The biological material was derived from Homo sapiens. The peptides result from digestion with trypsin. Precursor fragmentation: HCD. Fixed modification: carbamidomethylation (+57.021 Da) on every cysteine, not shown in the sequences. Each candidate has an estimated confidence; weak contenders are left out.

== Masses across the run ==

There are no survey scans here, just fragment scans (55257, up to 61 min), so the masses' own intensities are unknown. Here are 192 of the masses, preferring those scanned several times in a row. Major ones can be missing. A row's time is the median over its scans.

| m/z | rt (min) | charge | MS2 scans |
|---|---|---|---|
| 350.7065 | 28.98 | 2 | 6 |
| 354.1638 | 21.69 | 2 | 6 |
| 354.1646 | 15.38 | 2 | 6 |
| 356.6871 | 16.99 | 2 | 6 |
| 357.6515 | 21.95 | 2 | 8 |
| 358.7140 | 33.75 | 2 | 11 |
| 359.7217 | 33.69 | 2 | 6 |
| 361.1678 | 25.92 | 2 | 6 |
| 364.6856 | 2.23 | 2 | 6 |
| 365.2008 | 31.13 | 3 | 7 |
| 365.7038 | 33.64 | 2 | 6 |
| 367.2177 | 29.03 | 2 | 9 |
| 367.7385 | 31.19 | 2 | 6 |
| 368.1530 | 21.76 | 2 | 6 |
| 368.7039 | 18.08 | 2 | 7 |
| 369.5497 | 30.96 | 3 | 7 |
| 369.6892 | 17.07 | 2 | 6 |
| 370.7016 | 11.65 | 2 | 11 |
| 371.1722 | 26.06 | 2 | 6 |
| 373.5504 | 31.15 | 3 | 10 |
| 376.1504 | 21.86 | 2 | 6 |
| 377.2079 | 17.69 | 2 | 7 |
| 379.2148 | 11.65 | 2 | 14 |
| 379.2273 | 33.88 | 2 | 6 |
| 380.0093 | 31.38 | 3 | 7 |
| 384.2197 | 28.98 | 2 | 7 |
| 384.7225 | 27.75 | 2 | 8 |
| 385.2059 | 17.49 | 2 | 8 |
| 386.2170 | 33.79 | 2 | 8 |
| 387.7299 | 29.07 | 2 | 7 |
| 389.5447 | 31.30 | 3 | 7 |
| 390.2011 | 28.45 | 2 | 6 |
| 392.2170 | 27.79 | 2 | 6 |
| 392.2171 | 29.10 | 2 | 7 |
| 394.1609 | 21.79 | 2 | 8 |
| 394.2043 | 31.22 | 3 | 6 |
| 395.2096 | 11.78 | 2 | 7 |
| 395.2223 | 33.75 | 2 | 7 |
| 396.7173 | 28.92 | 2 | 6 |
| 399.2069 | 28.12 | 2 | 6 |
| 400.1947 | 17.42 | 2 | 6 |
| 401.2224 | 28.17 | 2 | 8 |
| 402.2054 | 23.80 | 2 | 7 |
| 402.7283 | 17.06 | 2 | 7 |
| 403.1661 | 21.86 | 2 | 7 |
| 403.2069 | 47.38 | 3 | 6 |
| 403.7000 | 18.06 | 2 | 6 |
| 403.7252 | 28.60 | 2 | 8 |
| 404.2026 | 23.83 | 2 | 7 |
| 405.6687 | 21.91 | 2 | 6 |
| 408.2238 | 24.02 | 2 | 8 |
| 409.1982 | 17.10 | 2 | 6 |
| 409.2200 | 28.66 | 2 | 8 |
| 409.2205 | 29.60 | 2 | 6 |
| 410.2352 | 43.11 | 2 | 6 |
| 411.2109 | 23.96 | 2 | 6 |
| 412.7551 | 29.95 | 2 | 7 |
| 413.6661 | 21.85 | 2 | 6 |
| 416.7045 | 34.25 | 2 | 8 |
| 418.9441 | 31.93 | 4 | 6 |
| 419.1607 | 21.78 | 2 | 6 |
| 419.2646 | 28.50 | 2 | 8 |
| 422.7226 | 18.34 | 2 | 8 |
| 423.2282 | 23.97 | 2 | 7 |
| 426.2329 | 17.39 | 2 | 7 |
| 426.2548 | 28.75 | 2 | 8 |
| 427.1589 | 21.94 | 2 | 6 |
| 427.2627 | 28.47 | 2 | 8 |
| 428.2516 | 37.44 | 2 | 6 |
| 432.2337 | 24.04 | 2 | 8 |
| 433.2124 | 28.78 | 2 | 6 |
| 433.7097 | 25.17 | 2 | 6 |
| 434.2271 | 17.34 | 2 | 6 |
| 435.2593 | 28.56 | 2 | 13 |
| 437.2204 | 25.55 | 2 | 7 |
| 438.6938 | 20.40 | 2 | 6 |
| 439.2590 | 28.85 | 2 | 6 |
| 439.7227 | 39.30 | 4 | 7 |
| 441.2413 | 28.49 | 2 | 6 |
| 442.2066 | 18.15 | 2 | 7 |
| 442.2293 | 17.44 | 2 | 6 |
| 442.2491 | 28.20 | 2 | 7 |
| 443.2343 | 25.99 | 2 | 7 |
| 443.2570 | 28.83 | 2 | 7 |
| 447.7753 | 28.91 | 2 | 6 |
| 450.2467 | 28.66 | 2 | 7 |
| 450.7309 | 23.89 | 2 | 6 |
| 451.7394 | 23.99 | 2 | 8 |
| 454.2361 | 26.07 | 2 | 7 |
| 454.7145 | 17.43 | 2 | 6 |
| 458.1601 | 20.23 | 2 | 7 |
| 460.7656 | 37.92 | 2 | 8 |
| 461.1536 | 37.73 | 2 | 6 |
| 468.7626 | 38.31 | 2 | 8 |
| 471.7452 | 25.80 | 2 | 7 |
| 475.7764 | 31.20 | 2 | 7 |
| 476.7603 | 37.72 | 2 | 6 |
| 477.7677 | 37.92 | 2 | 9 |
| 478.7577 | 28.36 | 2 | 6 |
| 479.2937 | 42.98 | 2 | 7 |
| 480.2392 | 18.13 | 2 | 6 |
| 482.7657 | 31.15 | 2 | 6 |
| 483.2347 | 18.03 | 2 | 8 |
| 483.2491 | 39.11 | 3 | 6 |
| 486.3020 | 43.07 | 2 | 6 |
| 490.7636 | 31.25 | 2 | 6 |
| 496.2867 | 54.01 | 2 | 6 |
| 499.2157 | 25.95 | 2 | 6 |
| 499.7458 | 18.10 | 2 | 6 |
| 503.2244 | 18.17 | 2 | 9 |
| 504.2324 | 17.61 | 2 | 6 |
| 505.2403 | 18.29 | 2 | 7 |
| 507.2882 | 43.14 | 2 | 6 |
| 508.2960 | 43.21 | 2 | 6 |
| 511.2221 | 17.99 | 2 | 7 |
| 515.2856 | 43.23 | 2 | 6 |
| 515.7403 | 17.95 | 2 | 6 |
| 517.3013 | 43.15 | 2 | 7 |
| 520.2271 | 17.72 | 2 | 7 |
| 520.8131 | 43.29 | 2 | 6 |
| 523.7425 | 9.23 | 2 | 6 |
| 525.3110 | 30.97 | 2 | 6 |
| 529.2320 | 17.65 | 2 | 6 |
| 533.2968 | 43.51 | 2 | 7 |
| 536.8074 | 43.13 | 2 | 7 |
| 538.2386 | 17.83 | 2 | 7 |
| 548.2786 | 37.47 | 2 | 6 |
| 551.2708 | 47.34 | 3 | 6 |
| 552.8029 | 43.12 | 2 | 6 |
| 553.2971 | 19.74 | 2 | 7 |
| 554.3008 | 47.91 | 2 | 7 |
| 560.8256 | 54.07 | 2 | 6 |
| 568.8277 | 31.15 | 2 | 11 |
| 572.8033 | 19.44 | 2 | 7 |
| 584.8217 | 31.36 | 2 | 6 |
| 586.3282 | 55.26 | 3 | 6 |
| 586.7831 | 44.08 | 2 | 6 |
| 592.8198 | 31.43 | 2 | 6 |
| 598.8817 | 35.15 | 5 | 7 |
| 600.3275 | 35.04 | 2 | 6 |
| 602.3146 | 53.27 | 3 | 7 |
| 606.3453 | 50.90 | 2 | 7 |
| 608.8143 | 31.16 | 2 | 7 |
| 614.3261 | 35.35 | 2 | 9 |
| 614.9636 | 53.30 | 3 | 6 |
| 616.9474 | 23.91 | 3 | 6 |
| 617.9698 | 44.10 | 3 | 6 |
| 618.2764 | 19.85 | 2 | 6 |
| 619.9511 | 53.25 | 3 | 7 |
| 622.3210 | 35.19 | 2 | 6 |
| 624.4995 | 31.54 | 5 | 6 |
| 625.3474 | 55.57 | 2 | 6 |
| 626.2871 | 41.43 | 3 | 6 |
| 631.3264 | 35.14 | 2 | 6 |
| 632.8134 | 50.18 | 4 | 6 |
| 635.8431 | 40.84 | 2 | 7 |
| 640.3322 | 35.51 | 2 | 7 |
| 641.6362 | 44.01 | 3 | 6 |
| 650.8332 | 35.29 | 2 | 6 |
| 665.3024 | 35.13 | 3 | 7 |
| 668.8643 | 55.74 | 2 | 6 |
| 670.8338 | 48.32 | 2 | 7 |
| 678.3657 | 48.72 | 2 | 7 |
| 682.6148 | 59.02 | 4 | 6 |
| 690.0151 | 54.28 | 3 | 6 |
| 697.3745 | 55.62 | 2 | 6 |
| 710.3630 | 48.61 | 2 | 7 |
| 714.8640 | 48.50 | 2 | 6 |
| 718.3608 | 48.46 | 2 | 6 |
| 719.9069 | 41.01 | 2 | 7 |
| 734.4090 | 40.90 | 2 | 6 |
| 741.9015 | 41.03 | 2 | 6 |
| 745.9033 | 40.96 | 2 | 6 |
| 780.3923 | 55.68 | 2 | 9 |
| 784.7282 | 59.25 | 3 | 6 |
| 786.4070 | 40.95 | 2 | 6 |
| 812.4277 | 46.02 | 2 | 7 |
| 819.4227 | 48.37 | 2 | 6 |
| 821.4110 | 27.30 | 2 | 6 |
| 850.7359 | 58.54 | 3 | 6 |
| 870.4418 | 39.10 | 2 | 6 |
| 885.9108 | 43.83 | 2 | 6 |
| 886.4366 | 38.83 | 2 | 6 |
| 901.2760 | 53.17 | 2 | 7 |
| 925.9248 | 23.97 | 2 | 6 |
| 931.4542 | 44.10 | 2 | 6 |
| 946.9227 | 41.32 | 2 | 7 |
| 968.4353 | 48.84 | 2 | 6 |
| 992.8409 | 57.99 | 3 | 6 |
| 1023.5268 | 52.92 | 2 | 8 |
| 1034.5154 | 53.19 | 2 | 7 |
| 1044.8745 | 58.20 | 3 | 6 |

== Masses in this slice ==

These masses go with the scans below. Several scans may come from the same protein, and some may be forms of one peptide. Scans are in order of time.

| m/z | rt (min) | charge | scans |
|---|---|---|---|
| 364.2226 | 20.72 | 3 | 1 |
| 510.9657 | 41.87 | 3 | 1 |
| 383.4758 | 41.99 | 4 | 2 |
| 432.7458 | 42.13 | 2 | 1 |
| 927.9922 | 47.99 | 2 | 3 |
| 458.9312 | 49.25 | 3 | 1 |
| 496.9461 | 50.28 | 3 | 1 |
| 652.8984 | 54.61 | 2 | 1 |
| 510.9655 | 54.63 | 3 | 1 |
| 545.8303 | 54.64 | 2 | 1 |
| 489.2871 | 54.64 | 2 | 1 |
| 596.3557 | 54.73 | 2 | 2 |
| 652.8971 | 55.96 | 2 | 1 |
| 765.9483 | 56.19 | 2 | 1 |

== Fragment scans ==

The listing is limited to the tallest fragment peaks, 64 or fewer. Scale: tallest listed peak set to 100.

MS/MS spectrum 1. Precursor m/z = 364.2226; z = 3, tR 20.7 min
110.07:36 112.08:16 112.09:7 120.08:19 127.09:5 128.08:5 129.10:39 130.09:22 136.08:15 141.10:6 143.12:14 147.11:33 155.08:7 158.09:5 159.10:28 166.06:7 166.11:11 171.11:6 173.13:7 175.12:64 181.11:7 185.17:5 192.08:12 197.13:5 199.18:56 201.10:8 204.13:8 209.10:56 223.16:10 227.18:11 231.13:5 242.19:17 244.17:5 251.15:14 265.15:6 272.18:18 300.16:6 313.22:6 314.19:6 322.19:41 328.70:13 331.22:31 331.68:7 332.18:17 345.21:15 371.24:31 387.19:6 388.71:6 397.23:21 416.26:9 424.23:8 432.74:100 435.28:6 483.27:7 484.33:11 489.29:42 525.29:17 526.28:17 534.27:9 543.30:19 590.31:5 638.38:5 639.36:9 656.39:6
Annotation:
110.07 immonium H
112.09 immonium R-NH3
158.09 y(1)-NH3
166.11 y(2)++
175.12 y(1)
181.11 internal AH-CO
199.18 a(2)
209.10 internal AH
223.16 internal HL-CO
227.18 b(2)
251.15 internal HL
265.15 y(6)+++
314.19 y(2)-NH3
322.19 internal IAH
328.70 y(5)++
331.22 y(2)
388.71 y(6)-NH3++
397.23 y(6)++
424.23 y(7)-NH3++
432.74 y(7)++
435.28 b(4)
489.29 y(8)++
525.29 y(4)-H2O
526.28 y(4)-NH3
543.30 y(4)
638.38 y(5)-H2O
639.36 y(5)-NH3
Candidate: LIAHLPDRR
ID confidence: confident

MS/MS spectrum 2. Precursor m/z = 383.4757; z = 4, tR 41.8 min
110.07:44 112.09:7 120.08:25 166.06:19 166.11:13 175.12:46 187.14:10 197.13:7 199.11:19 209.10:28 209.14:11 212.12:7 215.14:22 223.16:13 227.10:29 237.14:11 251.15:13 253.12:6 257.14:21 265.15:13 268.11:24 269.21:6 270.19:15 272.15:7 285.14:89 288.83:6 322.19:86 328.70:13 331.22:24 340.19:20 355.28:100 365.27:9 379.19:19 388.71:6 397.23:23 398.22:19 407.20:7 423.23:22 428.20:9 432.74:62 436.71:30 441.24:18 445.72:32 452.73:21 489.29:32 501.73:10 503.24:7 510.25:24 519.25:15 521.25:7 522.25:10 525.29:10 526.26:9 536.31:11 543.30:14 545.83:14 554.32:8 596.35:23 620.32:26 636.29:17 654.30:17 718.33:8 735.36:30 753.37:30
Against scan 1, this peptide measures about 440.23 Da heavier. Shared peaks include scan 1's y(2), y(2)++, y(4), y(5)++, y(6)++, y(6)+++, y(7)++ and y(8)++.
Annotation:
110.07 immonium H
112.09 immonium R-NH3
166.11 y(2)++
175.12 y(1)
199.11 a(2)
227.10 b(2)
265.15 y(6)+++
272.15 y(4)++
288.83 y(7)+++
322.19 internal IAH
328.70 y(5)++
331.22 y(2)
340.19 b(3)
388.71 y(6)-NH3++
397.23 y(6)++
423.23 b(4)-H2O
432.74 y(7)++
441.24 b(4)
489.29 y(8)++
525.29 y(4)-H2O
536.31 b(5)-H2O
543.30 y(4)
545.83 y(9)++
554.32 b(5)
596.35 y(10)++
Candidate: PELTLIAHLPDRR
ID confidence: confident

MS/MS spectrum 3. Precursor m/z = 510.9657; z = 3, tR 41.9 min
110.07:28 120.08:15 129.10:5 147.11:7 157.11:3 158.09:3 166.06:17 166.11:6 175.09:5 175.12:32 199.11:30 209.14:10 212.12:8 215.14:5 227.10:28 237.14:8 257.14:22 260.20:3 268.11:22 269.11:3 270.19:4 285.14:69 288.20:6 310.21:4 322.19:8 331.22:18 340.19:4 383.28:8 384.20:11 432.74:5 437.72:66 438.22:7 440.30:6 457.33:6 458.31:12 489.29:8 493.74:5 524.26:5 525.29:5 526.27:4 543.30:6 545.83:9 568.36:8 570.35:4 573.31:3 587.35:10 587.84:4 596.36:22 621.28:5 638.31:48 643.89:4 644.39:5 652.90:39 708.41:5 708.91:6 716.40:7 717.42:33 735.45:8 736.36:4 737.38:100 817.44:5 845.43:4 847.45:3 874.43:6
The same neutral mass as scan 2, at another charge and at about the same time. Shared peaks include that scan's y(1), y(2), y(2)++, y(4), y(7)++, y(8)++, y(9)++ and y(10)++.
Annotation:
110.07 immonium H
157.11 y(1)-H2O
158.09 y(1)-NH3
166.11 y(2)++
175.12 y(1)
199.11 a(2)
227.10 b(2)
322.19 internal IAH
331.22 y(2)
340.19 b(3)
432.74 y(7)++
489.29 y(8)++
525.29 y(4)-H2O
526.27 y(4)-NH3
543.30 y(4)
545.83 y(9)++
587.84 y(10)-NH3++
596.36 y(10)++
643.89 y(11)-H2O++
644.39 y(11)-H2O++ M+1
652.90 y(11)++
708.41 y(12)-H2O++
708.91 y(12)-H2O++ M+1
717.42 y(12)++
Candidate: PELTLIAHLPDRR
ID confidence: confident

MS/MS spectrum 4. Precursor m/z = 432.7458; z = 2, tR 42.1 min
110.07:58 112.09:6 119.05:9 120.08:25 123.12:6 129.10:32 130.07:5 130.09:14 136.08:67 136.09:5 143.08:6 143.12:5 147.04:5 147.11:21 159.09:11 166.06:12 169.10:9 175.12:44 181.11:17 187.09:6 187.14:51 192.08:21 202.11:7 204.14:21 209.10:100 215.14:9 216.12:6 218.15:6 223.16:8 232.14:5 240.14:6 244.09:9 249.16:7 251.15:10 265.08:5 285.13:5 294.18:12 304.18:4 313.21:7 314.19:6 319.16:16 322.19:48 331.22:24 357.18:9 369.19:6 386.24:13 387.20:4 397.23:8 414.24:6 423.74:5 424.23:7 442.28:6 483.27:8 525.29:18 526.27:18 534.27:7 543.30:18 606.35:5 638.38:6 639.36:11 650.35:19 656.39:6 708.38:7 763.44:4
Compared with scan 1, the neutral mass is about 226.17 Da lighter. Recurring here: that scan's y(1), y(2), y(4) and y(6)++. Shifted by that mass: that scan's b(4) to 209.10 (b(2) here).
Annotation:
110.07 immonium H
112.09 immonium R-NH3
175.12 y(1)
181.11 a(2)
209.10 b(2)
223.16 internal HL-CO
251.15 internal HL
304.18 b(3)-H2O
313.21 y(2)-H2O
314.19 y(2)-NH3
322.19 b(3)
331.22 y(2)
369.19 internal PDR
397.23 y(6)++
423.74 parent-H2O++
424.23 parent-NH3++
525.29 y(4)-H2O
526.27 y(4)-NH3
534.27 b(5)
543.30 y(4)
638.38 y(5)-H2O
639.36 y(5)-NH3
656.39 y(5)
Candidate: AHLPDRR
ID confidence: confident

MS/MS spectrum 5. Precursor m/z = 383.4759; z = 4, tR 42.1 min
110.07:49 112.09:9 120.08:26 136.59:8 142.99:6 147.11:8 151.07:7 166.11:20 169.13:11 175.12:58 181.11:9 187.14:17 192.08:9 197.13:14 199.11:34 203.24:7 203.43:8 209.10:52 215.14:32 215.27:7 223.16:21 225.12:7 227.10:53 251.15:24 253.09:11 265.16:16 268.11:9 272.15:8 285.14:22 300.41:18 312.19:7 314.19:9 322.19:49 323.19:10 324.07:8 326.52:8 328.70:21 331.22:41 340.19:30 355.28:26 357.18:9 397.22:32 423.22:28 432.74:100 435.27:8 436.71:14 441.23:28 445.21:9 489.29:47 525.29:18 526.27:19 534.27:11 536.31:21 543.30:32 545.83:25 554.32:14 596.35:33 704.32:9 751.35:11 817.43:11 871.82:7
The same neutral mass as scan 3, at another charge and at about the same time. The peaks in common include scan 3's y(1), y(2), y(2)++, y(4), y(7)++, y(8)++, y(9)++ and y(10)++.
Annotation:
110.07 immonium H
112.09 immonium R-NH3
166.11 y(2)++
175.12 y(1)
181.11 internal AH-CO
187.14 internal LT-CO
197.13 internal LT-H2O
199.11 a(2)
209.10 internal AH
215.14 internal LT
223.16 internal HL-CO
227.10 b(2)
251.15 internal HL
265.16 y(6)+++
272.15 y(4)++
312.19 a(3)
314.19 y(2)-NH3
322.19 internal IAH
326.52 y(8)+++
328.70 y(5)++
331.22 y(2)
340.19 b(3)
397.22 y(6)++
423.22 b(4)-H2O
432.74 y(7)++
435.27 internal LIAH
441.23 b(4)
489.29 y(8)++
525.29 y(4)-H2O
526.27 y(4)-NH3
536.31 b(5)-H2O
543.30 y(4)
545.83 y(9)++
554.32 b(5)
596.35 y(10)++
Candidate: PELTLIAHLPDRR
ID confidence: confident

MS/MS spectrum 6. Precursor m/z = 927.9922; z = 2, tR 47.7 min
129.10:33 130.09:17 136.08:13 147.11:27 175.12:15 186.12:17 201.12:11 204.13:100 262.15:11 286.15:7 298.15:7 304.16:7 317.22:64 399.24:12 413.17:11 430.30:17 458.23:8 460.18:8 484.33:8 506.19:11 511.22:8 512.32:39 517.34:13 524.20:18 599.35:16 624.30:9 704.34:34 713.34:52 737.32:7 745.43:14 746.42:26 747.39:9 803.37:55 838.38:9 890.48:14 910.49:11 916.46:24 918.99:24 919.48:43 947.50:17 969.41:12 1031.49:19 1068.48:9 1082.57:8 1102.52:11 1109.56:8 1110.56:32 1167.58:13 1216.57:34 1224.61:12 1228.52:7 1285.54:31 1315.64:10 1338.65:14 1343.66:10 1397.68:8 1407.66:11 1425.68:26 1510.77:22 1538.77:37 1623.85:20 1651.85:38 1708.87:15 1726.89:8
Annotation:
129.10 y(1)-H2O
130.09 y(1)-NH3
136.08 immonium Y
147.11 y(1)
186.12 y(2)-H2O
201.12 internal IS
204.13 y(2)
286.15 b(2)
317.22 y(3)
399.24 b(3)
430.30 y(4)
484.33 a(4)
512.32 b(4)
517.34 y(5)
599.35 b(5)
704.34 b(14)-H2O++
713.34 b(14)++
745.43 y(8)
746.42 b(6)
890.48 b(8)
918.99 parent-H2O++
919.48 parent-NH3++
947.50 b(9)
1082.57 a(10)
1109.56 y(12)
1110.56 b(10)
1167.58 b(11)
1224.61 b(12)
1338.65 b(13)
1343.66 y(14)
1397.68 a(14)
1407.66 b(14)-H2O
1425.68 b(14)
1510.77 a(15)
1538.77 b(15)
1623.85 a(16)
1651.85 b(16)
1708.87 b(17)
Candidate: REIISFGSGYGGNSLLGK
ID confidence: confident
Further peaks fit a co-eluting peptide: ITENIGCVMTGMTADSR, charge 2, m/z 928.43; its peaks: y(1) 175.12, y(2) 262.15, b(4) 458.23, y(8) 838.38, y(9) 969.41, y(10) 1068.48, y(11) 1228.52, y(12) 1285.54

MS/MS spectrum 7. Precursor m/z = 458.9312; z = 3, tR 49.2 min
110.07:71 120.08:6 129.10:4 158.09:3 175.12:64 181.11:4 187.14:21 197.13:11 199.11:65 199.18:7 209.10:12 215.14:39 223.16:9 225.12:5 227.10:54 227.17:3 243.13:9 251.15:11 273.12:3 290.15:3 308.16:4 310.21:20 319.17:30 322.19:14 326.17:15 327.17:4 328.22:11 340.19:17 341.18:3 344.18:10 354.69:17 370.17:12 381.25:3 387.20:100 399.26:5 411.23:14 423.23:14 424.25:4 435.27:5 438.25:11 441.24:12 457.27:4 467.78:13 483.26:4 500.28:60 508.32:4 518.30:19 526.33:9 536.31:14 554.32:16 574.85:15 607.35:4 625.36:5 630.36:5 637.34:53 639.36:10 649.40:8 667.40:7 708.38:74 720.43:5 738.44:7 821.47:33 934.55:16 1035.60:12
Compared with scan 2, the neutral mass is about 156.10 Da lighter. The peaks in common include scan 2's b(2), b(3), b(4), b(5) and y(1). Shifted by that mass, divided by the ion's charge: that scan's y(4) to 387.20 (y(3) here), y(6)++ to 319.17 (y(5)++ here), y(7)++ to 354.69 (y(6)++ here), y(8)++ to 411.23 (y(7)++ here), y(9)++ to 467.78 (y(8)++ here).
Annotation:
110.07 immonium H
158.09 y(1)-NH3
175.12 y(1)
181.11 internal AH-CO
187.14 internal LT-CO
197.13 internal LT-H2O
199.11 a(2)
199.18 internal LI-CO
209.10 internal AH
215.14 internal LT
223.16 internal HL-CO
225.12 internal EL-H2O
227.10 b(2)
227.17 internal LI
243.13 internal EL
251.15 internal HL
273.12 y(2)-NH3
290.15 y(2)
310.21 internal LTL-H2O
319.17 y(5)++
322.19 internal IAH
326.17 internal LPD
328.22 internal LTL
340.19 b(3)
344.18 internal ELT
354.69 y(6)++
370.17 y(3)-NH3
387.20 y(3)
399.26 internal TLIA
411.23 y(7)++
423.23 b(4)-H2O
435.27 internal LIAH
438.25 b(8)++
441.24 b(4)
457.27 internal ELTL
467.78 y(8)++
483.26 y(4)-NH3
500.28 y(4)
518.30 y(9)++
526.33 a(5)
536.31 b(5)-H2O
554.32 b(5)
574.85 y(10)++
630.36 y(11)-H2O++
637.34 y(5)
639.36 y(11)++
667.40 b(6)
708.38 y(6)
720.43 b(7)-H2O
738.44 b(7)
821.47 y(7)
934.55 y(8)
1035.60 y(9)
Candidate: PELTLIAHLPDR
ID confidence: confident

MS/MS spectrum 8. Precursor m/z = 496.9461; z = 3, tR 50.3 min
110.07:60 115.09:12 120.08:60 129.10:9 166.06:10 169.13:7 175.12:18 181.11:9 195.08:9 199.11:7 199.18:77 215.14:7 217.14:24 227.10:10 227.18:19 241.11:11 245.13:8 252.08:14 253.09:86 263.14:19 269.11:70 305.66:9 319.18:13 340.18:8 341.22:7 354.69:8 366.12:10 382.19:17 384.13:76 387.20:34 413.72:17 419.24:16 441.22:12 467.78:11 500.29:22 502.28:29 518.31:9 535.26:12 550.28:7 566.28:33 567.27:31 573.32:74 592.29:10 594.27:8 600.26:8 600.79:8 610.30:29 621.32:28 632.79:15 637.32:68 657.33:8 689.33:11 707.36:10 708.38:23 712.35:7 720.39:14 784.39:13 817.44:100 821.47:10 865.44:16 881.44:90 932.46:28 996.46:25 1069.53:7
Against scan 7, the neutral mass is about 114.04 Da heavier. Shared peaks include scan 7's y(3), y(4), y(5)++, y(6), y(6)++, y(7), y(8)++ and y(9)++.
Annotation:
110.07 immonium H
175.12 y(1)
195.08 b(2)-NH3
319.18 y(5)++
354.69 y(6)++
387.20 y(3)
467.78 y(8)++
500.29 y(4)
518.31 y(9)++
708.38 y(6)
821.47 y(7)
Candidate: NPELTLIAHLPDR
ID confidence: fairly confident

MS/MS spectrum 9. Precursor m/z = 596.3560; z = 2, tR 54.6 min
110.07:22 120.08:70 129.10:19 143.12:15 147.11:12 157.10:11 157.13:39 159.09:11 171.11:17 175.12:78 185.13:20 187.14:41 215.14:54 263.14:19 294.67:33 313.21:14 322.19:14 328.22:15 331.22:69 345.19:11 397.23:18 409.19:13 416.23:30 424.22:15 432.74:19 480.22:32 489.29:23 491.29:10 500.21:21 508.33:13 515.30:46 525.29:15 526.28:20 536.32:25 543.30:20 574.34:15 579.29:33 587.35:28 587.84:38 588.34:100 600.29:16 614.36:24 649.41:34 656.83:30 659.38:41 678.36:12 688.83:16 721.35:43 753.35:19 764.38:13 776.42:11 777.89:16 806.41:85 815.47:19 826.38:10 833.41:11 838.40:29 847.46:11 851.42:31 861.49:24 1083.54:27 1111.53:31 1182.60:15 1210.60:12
Compared with scan 1, the neutral mass is about 101.05 Da heavier. Shared peaks include that scan's y(1), y(2), y(4), y(6)++, y(7)++ and y(8)++. Moved by the same mass: scan 1's b(2) to 328.22 (b(3) here), b(4) to 536.32 (b(5) here).
Annotation:
110.07 immonium H
175.12 y(1)
187.14 a(2)
215.14 b(2)
313.21 y(2)-H2O
322.19 internal IAH
328.22 b(3)
331.22 y(2)
397.23 y(6)++
432.74 y(7)++
489.29 y(8)++
508.33 a(5)
525.29 y(4)-H2O
526.28 y(4)-NH3
536.32 b(5)
543.30 y(4)
587.35 parent-H2O++
587.84 parent-NH3++
649.41 b(6)
776.42 y(6)-NH3
847.46 y(7)-NH3
861.49 b(8)
Candidate: TLIAHLPDRR
ID confidence: confident

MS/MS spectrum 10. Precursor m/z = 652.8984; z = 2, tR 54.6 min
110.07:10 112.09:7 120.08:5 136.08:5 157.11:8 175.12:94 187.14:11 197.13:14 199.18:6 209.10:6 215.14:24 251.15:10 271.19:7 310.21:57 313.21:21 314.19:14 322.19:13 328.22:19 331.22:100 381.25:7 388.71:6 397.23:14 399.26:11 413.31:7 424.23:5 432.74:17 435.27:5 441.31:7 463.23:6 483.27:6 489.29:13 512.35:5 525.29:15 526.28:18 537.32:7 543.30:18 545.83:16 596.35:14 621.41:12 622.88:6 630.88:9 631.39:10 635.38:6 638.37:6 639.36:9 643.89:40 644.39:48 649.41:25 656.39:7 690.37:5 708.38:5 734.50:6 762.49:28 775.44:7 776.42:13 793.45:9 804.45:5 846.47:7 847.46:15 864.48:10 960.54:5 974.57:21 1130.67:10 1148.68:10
Compared with scan 9, the neutral mass is about 113.08 Da heavier. Recurring here: that scan's y(1), y(2), y(4), y(6)++, y(7)++ and y(8)++. Shifted by that mass: that scan's b(2) to 328.22 (b(3) here), b(3) to 441.31 (b(4) here), b(5) to 649.41 (b(6) here), b(6) to 762.49 (b(7) here), b(8) to 974.57 (b(9) here).
Annotation:
110.07 immonium H
112.09 immonium R-NH3
157.11 y(1)-H2O
175.12 y(1)
187.14 a(2)
197.13 b(2)-H2O
209.10 internal AH
215.14 b(2)
251.15 internal HL
310.21 b(3)-H2O
313.21 y(2)-H2O
314.19 y(2)-NH3
322.19 internal IAH
328.22 b(3)
331.22 y(2)
388.71 y(6)-NH3++
397.23 y(6)++
399.26 internal TLIA
413.31 a(4)
424.23 y(7)-NH3++
432.74 y(7)++
435.27 internal LIAH
441.31 b(4)
463.23 internal HLPD
489.29 y(8)++
512.35 b(5)
525.29 y(4)-H2O
526.28 y(4)-NH3
537.32 y(9)-NH3++
543.30 y(4)
545.83 y(9)++
596.35 y(10)++
621.41 a(6)
631.39 b(6)-H2O
638.37 y(5)-H2O
639.36 y(5)-NH3
643.89 parent-H2O++
644.39 parent-NH3++
649.41 b(6)
656.39 y(5)
762.49 b(7)
775.44 y(6)-H2O
776.42 y(6)-NH3
793.45 y(6)
846.47 y(7)-H2O
847.46 y(7)-NH3
864.48 y(7)
960.54 y(8)-NH3
974.57 b(9)
1130.67 b(10)
Candidate: LTLIAHLPDRR
ID confidence: confident

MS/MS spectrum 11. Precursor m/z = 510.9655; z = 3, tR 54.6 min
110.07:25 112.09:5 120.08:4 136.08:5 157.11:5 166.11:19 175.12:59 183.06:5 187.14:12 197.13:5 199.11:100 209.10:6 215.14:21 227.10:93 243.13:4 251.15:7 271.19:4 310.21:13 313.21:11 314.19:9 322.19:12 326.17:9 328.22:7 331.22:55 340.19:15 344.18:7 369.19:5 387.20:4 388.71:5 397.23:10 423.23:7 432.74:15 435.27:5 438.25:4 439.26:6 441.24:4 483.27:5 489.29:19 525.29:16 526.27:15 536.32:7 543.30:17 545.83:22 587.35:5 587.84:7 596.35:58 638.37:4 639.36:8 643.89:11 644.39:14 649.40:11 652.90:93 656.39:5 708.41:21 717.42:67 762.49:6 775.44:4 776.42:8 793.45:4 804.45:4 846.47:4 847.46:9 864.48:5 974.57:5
The same neutral mass as scan 5, at another charge, but 12 min later. The peaks in common include scan 5's y(2), y(2)++, y(4), y(6)++, y(7)++, y(8)++, y(9)++ and y(10)++.
Annotation:
110.07 immonium H
112.09 immonium R-NH3
157.11 y(1)-H2O
166.11 y(2)++
175.12 y(1)
187.14 internal LT-CO
197.13 internal LT-H2O
199.11 a(2)
209.10 internal AH
215.14 internal LT
227.10 b(2)
243.13 internal EL
251.15 internal HL
310.21 internal LTL-H2O
313.21 y(2)-H2O
314.19 y(2)-NH3
322.19 internal IAH
326.17 internal LPD
328.22 internal LTL
331.22 y(2)
340.19 b(3)
344.18 internal ELT
369.19 internal PDR
388.71 y(6)-NH3++
397.23 y(6)++
423.23 b(4)-H2O
432.74 y(7)++
435.27 internal LIAH
438.25 b(8)++
441.24 b(4)
489.29 y(8)++
525.29 y(4)-H2O
526.27 y(4)-NH3
543.30 y(4)
545.83 y(9)++
587.35 y(10)-H2O++
587.84 y(10)-NH3++
596.35 y(10)++
638.37 y(5)-H2O
639.36 y(5)-NH3
643.89 y(11)-H2O++
644.39 y(11)-NH3++
652.90 y(11)++
656.39 y(5)
708.41 y(12)-H2O++
717.42 y(12)++
775.44 y(6)-H2O
776.42 y(6)-NH3
793.45 y(6)
846.47 y(7)-H2O
847.46 y(7)-NH3
864.48 y(7)
Candidate: PELTLIAHLPDRR
ID confidence: confident

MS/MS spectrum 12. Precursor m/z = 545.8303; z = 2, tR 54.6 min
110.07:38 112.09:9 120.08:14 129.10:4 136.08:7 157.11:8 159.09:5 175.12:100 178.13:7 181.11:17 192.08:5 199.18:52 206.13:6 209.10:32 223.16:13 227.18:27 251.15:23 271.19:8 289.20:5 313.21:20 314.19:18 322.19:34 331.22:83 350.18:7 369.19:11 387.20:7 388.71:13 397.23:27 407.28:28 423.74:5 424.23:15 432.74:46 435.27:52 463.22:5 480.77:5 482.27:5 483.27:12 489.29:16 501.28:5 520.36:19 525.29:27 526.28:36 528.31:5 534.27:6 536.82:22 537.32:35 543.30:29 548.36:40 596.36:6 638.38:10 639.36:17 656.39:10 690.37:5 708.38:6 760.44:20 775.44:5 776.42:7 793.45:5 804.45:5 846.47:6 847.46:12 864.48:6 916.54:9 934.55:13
Same neutral mass as scan 1, in a different charge state, but 34 min later. Recurring here: scan 1's b(2), b(4), y(1), y(2), y(4), y(6)++, y(7)++ and y(8)++.
Annotation:
110.07 immonium H
112.09 immonium R-NH3
157.11 y(1)-H2O
175.12 y(1)
181.11 internal AH-CO
199.18 a(2)
209.10 internal AH
223.16 internal HL-CO
227.18 b(2)
251.15 internal HL
313.21 y(2)-H2O
314.19 y(2)-NH3
322.19 internal IAH
331.22 y(2)
369.19 internal PDR
388.71 y(6)-NH3++
397.23 y(6)++
407.28 a(4)
423.74 y(7)-H2O++
424.23 y(7)-NH3++
432.74 y(7)++
435.27 b(4)
480.77 y(8)-NH3++
482.27 internal LPDR
489.29 y(8)++
520.36 a(5)
525.29 y(4)-H2O
526.28 y(4)-NH3
536.82 parent-H2O++
537.32 parent-NH3++
543.30 y(4)
548.36 b(5)
638.38 y(5)-H2O
639.36 y(5)-NH3
656.39 y(5)
760.44 b(7)
775.44 y(6)-H2O
776.42 y(6)-NH3
793.45 y(6)
846.47 y(7)-H2O
847.46 y(7)-NH3
864.48 y(7)
916.54 b(8)
Candidate: LIAHLPDRR
ID confidence: confident

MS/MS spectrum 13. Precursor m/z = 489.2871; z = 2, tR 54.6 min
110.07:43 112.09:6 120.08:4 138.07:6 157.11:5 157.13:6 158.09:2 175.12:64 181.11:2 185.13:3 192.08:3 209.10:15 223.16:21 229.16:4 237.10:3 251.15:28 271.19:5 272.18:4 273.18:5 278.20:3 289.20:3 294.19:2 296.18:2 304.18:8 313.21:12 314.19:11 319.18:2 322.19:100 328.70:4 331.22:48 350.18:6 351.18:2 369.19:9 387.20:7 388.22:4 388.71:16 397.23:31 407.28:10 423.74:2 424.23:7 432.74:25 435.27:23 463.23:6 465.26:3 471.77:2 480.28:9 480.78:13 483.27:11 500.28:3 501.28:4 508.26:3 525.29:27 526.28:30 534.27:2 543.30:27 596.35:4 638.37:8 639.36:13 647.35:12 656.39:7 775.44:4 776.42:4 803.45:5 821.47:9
Relative to scan 4, the neutral mass is about 113.08 Da heavier. Shared peaks include that scan's y(1), y(2), y(4), y(5) and y(6)++. Shifted by that mass: scan 4's b(2) to 322.19 (b(3) here), b(3) to 435.27 (b(4) here), b(5) to 647.35 (b(6) here).
Annotation:
110.07 immonium H
112.09 immonium R-NH3
157.11 y(1)-H2O
157.13 a(2)
158.09 y(1)-NH3
175.12 y(1)
181.11 internal AH-CO
185.13 b(2)
209.10 internal AH
223.16 internal HL-CO
251.15 internal HL
294.19 a(3)
304.18 b(3)-H2O
313.21 y(2)-H2O
314.19 y(2)-NH3
322.19 b(3)
328.70 y(5)++
331.22 y(2)
369.19 internal PDR
388.22 y(6)-H2O++
388.71 y(6)-NH3++
397.23 y(6)++
407.28 a(4)
423.74 y(7)-H2O++
424.23 y(7)-NH3++
432.74 y(7)++
435.27 b(4)
463.23 internal HLPD
480.28 parent-H2O++
480.78 parent-NH3++
525.29 y(4)-H2O
526.28 y(4)-NH3
543.30 y(4)
638.37 y(5)-H2O
639.36 y(5)-NH3
647.35 b(6)
656.39 y(5)
776.42 y(6)-NH3
803.45 b(7)
Candidate: IAHLPDRR
ID confidence: confident

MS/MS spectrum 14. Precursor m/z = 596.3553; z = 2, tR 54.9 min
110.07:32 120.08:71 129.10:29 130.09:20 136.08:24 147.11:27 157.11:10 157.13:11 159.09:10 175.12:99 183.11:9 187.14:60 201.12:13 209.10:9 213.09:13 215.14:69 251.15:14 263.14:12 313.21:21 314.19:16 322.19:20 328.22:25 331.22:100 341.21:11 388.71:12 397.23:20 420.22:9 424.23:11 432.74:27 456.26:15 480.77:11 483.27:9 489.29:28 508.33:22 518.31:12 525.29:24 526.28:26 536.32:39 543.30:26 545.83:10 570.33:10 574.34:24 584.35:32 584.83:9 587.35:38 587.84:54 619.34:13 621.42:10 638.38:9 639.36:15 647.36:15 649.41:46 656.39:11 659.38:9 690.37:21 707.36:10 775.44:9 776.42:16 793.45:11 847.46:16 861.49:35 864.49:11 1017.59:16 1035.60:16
The same precursor as scan 9 and at about the same time. The peaks in common include scan 9's b(6), b(8), y(1), y(2), y(4), y(6)++, y(7)++ and y(8)++.
Annotation:
110.07 immonium H
157.11 y(1)-H2O
175.12 y(1)
187.14 a(2)
209.10 internal AH
213.09 internal PD
215.14 b(2)
251.15 internal HL
313.21 y(2)-H2O
314.19 y(2)-NH3
322.19 internal IAH
328.22 b(3)
331.22 y(2)
388.71 y(6)-NH3++
397.23 y(6)++
424.23 y(7)-NH3++
432.74 y(7)++
480.77 y(8)-NH3++
489.29 y(8)++
508.33 a(5)
518.31 b(5)-H2O
525.29 y(4)-H2O
526.28 y(4)-NH3
536.32 b(5)
543.30 y(4)
545.83 y(9)++
587.35 parent-H2O++
587.84 parent-NH3++
638.38 y(5)-H2O
639.36 y(5)-NH3
649.41 b(6)
656.39 y(5)
775.44 y(6)-H2O
776.42 y(6)-NH3
793.45 y(6)
847.46 y(7)-NH3
861.49 b(8)
864.49 y(7)
1017.59 b(9)
Candidate: TLIAHLPDRR
ID confidence: confident

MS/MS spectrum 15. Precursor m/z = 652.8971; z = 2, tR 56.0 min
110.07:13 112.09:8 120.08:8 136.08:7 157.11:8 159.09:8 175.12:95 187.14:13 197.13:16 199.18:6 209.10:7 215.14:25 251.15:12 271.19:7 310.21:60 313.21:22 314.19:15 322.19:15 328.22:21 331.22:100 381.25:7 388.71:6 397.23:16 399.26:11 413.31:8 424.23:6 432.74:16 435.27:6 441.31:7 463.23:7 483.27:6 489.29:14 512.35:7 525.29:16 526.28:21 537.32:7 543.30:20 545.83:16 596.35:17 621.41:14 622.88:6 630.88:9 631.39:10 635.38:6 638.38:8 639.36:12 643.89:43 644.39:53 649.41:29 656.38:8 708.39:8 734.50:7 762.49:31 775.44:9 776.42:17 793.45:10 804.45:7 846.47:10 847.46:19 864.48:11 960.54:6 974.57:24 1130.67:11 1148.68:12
Same precursor as scan 10. Shared peaks include scan 10's y(5), y(6), y(6)++, y(7), y(7)++, y(8)++, y(9)++ and y(10)++.
Annotation:
110.07 immonium H
112.09 immonium R-NH3
157.11 y(1)-H2O
175.12 y(1)
187.14 a(2)
197.13 b(2)-H2O
209.10 internal AH
215.14 b(2)
251.15 internal HL
310.21 b(3)-H2O
313.21 y(2)-H2O
314.19 y(2)-NH3
322.19 internal IAH
328.22 b(3)
331.22 y(2)
388.71 y(6)-NH3++
397.23 y(6)++
399.26 internal TLIA
413.31 a(4)
424.23 y(7)-NH3++
432.74 y(7)++
435.27 internal LIAH
441.31 b(4)
463.23 internal HLPD
489.29 y(8)++
512.35 b(5)
525.29 y(4)-H2O
526.28 y(4)-NH3
537.32 y(9)-NH3++
543.30 y(4)
545.83 y(9)++
596.35 y(10)++
621.41 a(6)
631.39 b(6)-H2O
638.38 y(5)-H2O
639.36 y(5)-NH3
643.89 parent-H2O++
644.39 parent-NH3++
649.41 b(6)
656.38 y(5)
762.49 b(7)
775.44 y(6)-H2O
776.42 y(6)-NH3
793.45 y(6)
846.47 y(7)-H2O
847.46 y(7)-NH3
864.48 y(7)
960.54 y(8)-NH3
974.57 b(9)
1130.67 b(10)
Candidate: LTLIAHLPDRR
ID confidence: confident

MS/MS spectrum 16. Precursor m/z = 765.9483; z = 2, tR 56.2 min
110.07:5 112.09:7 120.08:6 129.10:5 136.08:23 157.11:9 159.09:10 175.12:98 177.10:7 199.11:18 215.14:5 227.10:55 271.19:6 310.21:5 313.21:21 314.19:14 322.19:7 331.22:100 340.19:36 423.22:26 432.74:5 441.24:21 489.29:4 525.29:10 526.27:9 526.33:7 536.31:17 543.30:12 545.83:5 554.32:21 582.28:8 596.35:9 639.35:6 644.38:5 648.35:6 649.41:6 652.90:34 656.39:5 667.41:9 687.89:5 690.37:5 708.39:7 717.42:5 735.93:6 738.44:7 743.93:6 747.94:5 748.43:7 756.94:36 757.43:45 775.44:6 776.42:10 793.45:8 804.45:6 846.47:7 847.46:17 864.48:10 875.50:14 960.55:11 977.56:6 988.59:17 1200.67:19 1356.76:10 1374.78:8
Same neutral mass as scan 3, at another charge, but 14 min later. Recurring here: scan 3's y(2), y(4), y(7)++, y(8)++, y(9)++, y(10)++, y(11)++ and y(12)++.
Annotation:
110.07 immonium H
112.09 immonium R-NH3
157.11 y(1)-H2O
175.12 y(1)
199.11 a(2)
215.14 internal LT
227.10 b(2)
313.21 y(2)-H2O
314.19 y(2)-NH3
322.19 internal IAH
331.22 y(2)
340.19 b(3)
423.22 b(4)-H2O
432.74 y(7)++
441.24 b(4)
489.29 y(8)++
525.29 y(4)-H2O
526.27 y(4)-NH3
536.31 b(5)-H2O
543.30 y(4)
545.83 y(9)++
554.32 b(5)
596.35 y(10)++
639.35 y(5)-NH3
644.38 y(11)-NH3++
652.90 y(11)++
656.39 y(5)
667.41 b(6)
717.42 y(12)++
738.44 b(7)
756.94 parent-H2O++
757.43 parent-NH3++
775.44 y(6)-H2O
776.42 y(6)-NH3
793.45 y(6)
846.47 y(7)-H2O
864.48 y(7)
875.50 b(8)
977.56 y(8)
988.59 b(9)
1200.67 b(11)
1356.76 b(12)
Candidate: PELTLIAHLPDRR
ID confidence: confident

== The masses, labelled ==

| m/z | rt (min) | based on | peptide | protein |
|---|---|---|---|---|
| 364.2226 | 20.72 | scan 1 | LIAHLPDRR | PCK1 |
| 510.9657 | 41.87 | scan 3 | PELTLIAHLPDRR | PCK1 |
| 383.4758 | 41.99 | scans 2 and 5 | PELTLIAHLPDRR | PCK1 |
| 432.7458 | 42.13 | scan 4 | AHLPDRR | PCK1 |
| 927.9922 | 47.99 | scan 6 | REIISFGSGYGGNSLLGK | PCK1 (or a close relative) |
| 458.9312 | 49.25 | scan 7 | PELTLIAHLPDR | PCK1 |
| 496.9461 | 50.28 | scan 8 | NPELTLIAHLPDR | PCK1 |
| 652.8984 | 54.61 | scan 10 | LTLIAHLPDRR | PCK1 |
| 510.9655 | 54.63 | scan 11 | PELTLIAHLPDRR | PCK1 |
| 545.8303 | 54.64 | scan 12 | LIAHLPDRR | PCK1 |
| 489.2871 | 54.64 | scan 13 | IAHLPDRR | PCK1 |
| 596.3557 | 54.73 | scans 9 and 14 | TLIAHLPDRR | PCK1 |
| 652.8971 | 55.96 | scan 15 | LTLIAHLPDRR | PCK1 |
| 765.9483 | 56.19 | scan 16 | PELTLIAHLPDRR | PCK1 |

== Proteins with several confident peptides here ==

- Scans 1, 2, 3, 4, 5, 6, 7, 8, 9, 10, 11, 12, 13, 14, 15 and 16: 9 peptides of Phosphoenolpyruvate carboxykinase, cytosolic [GTP] (PCK1, P35558). These scans cover residues 213-243 of its 622 residues. 1 of the peptides could also come from a close relative.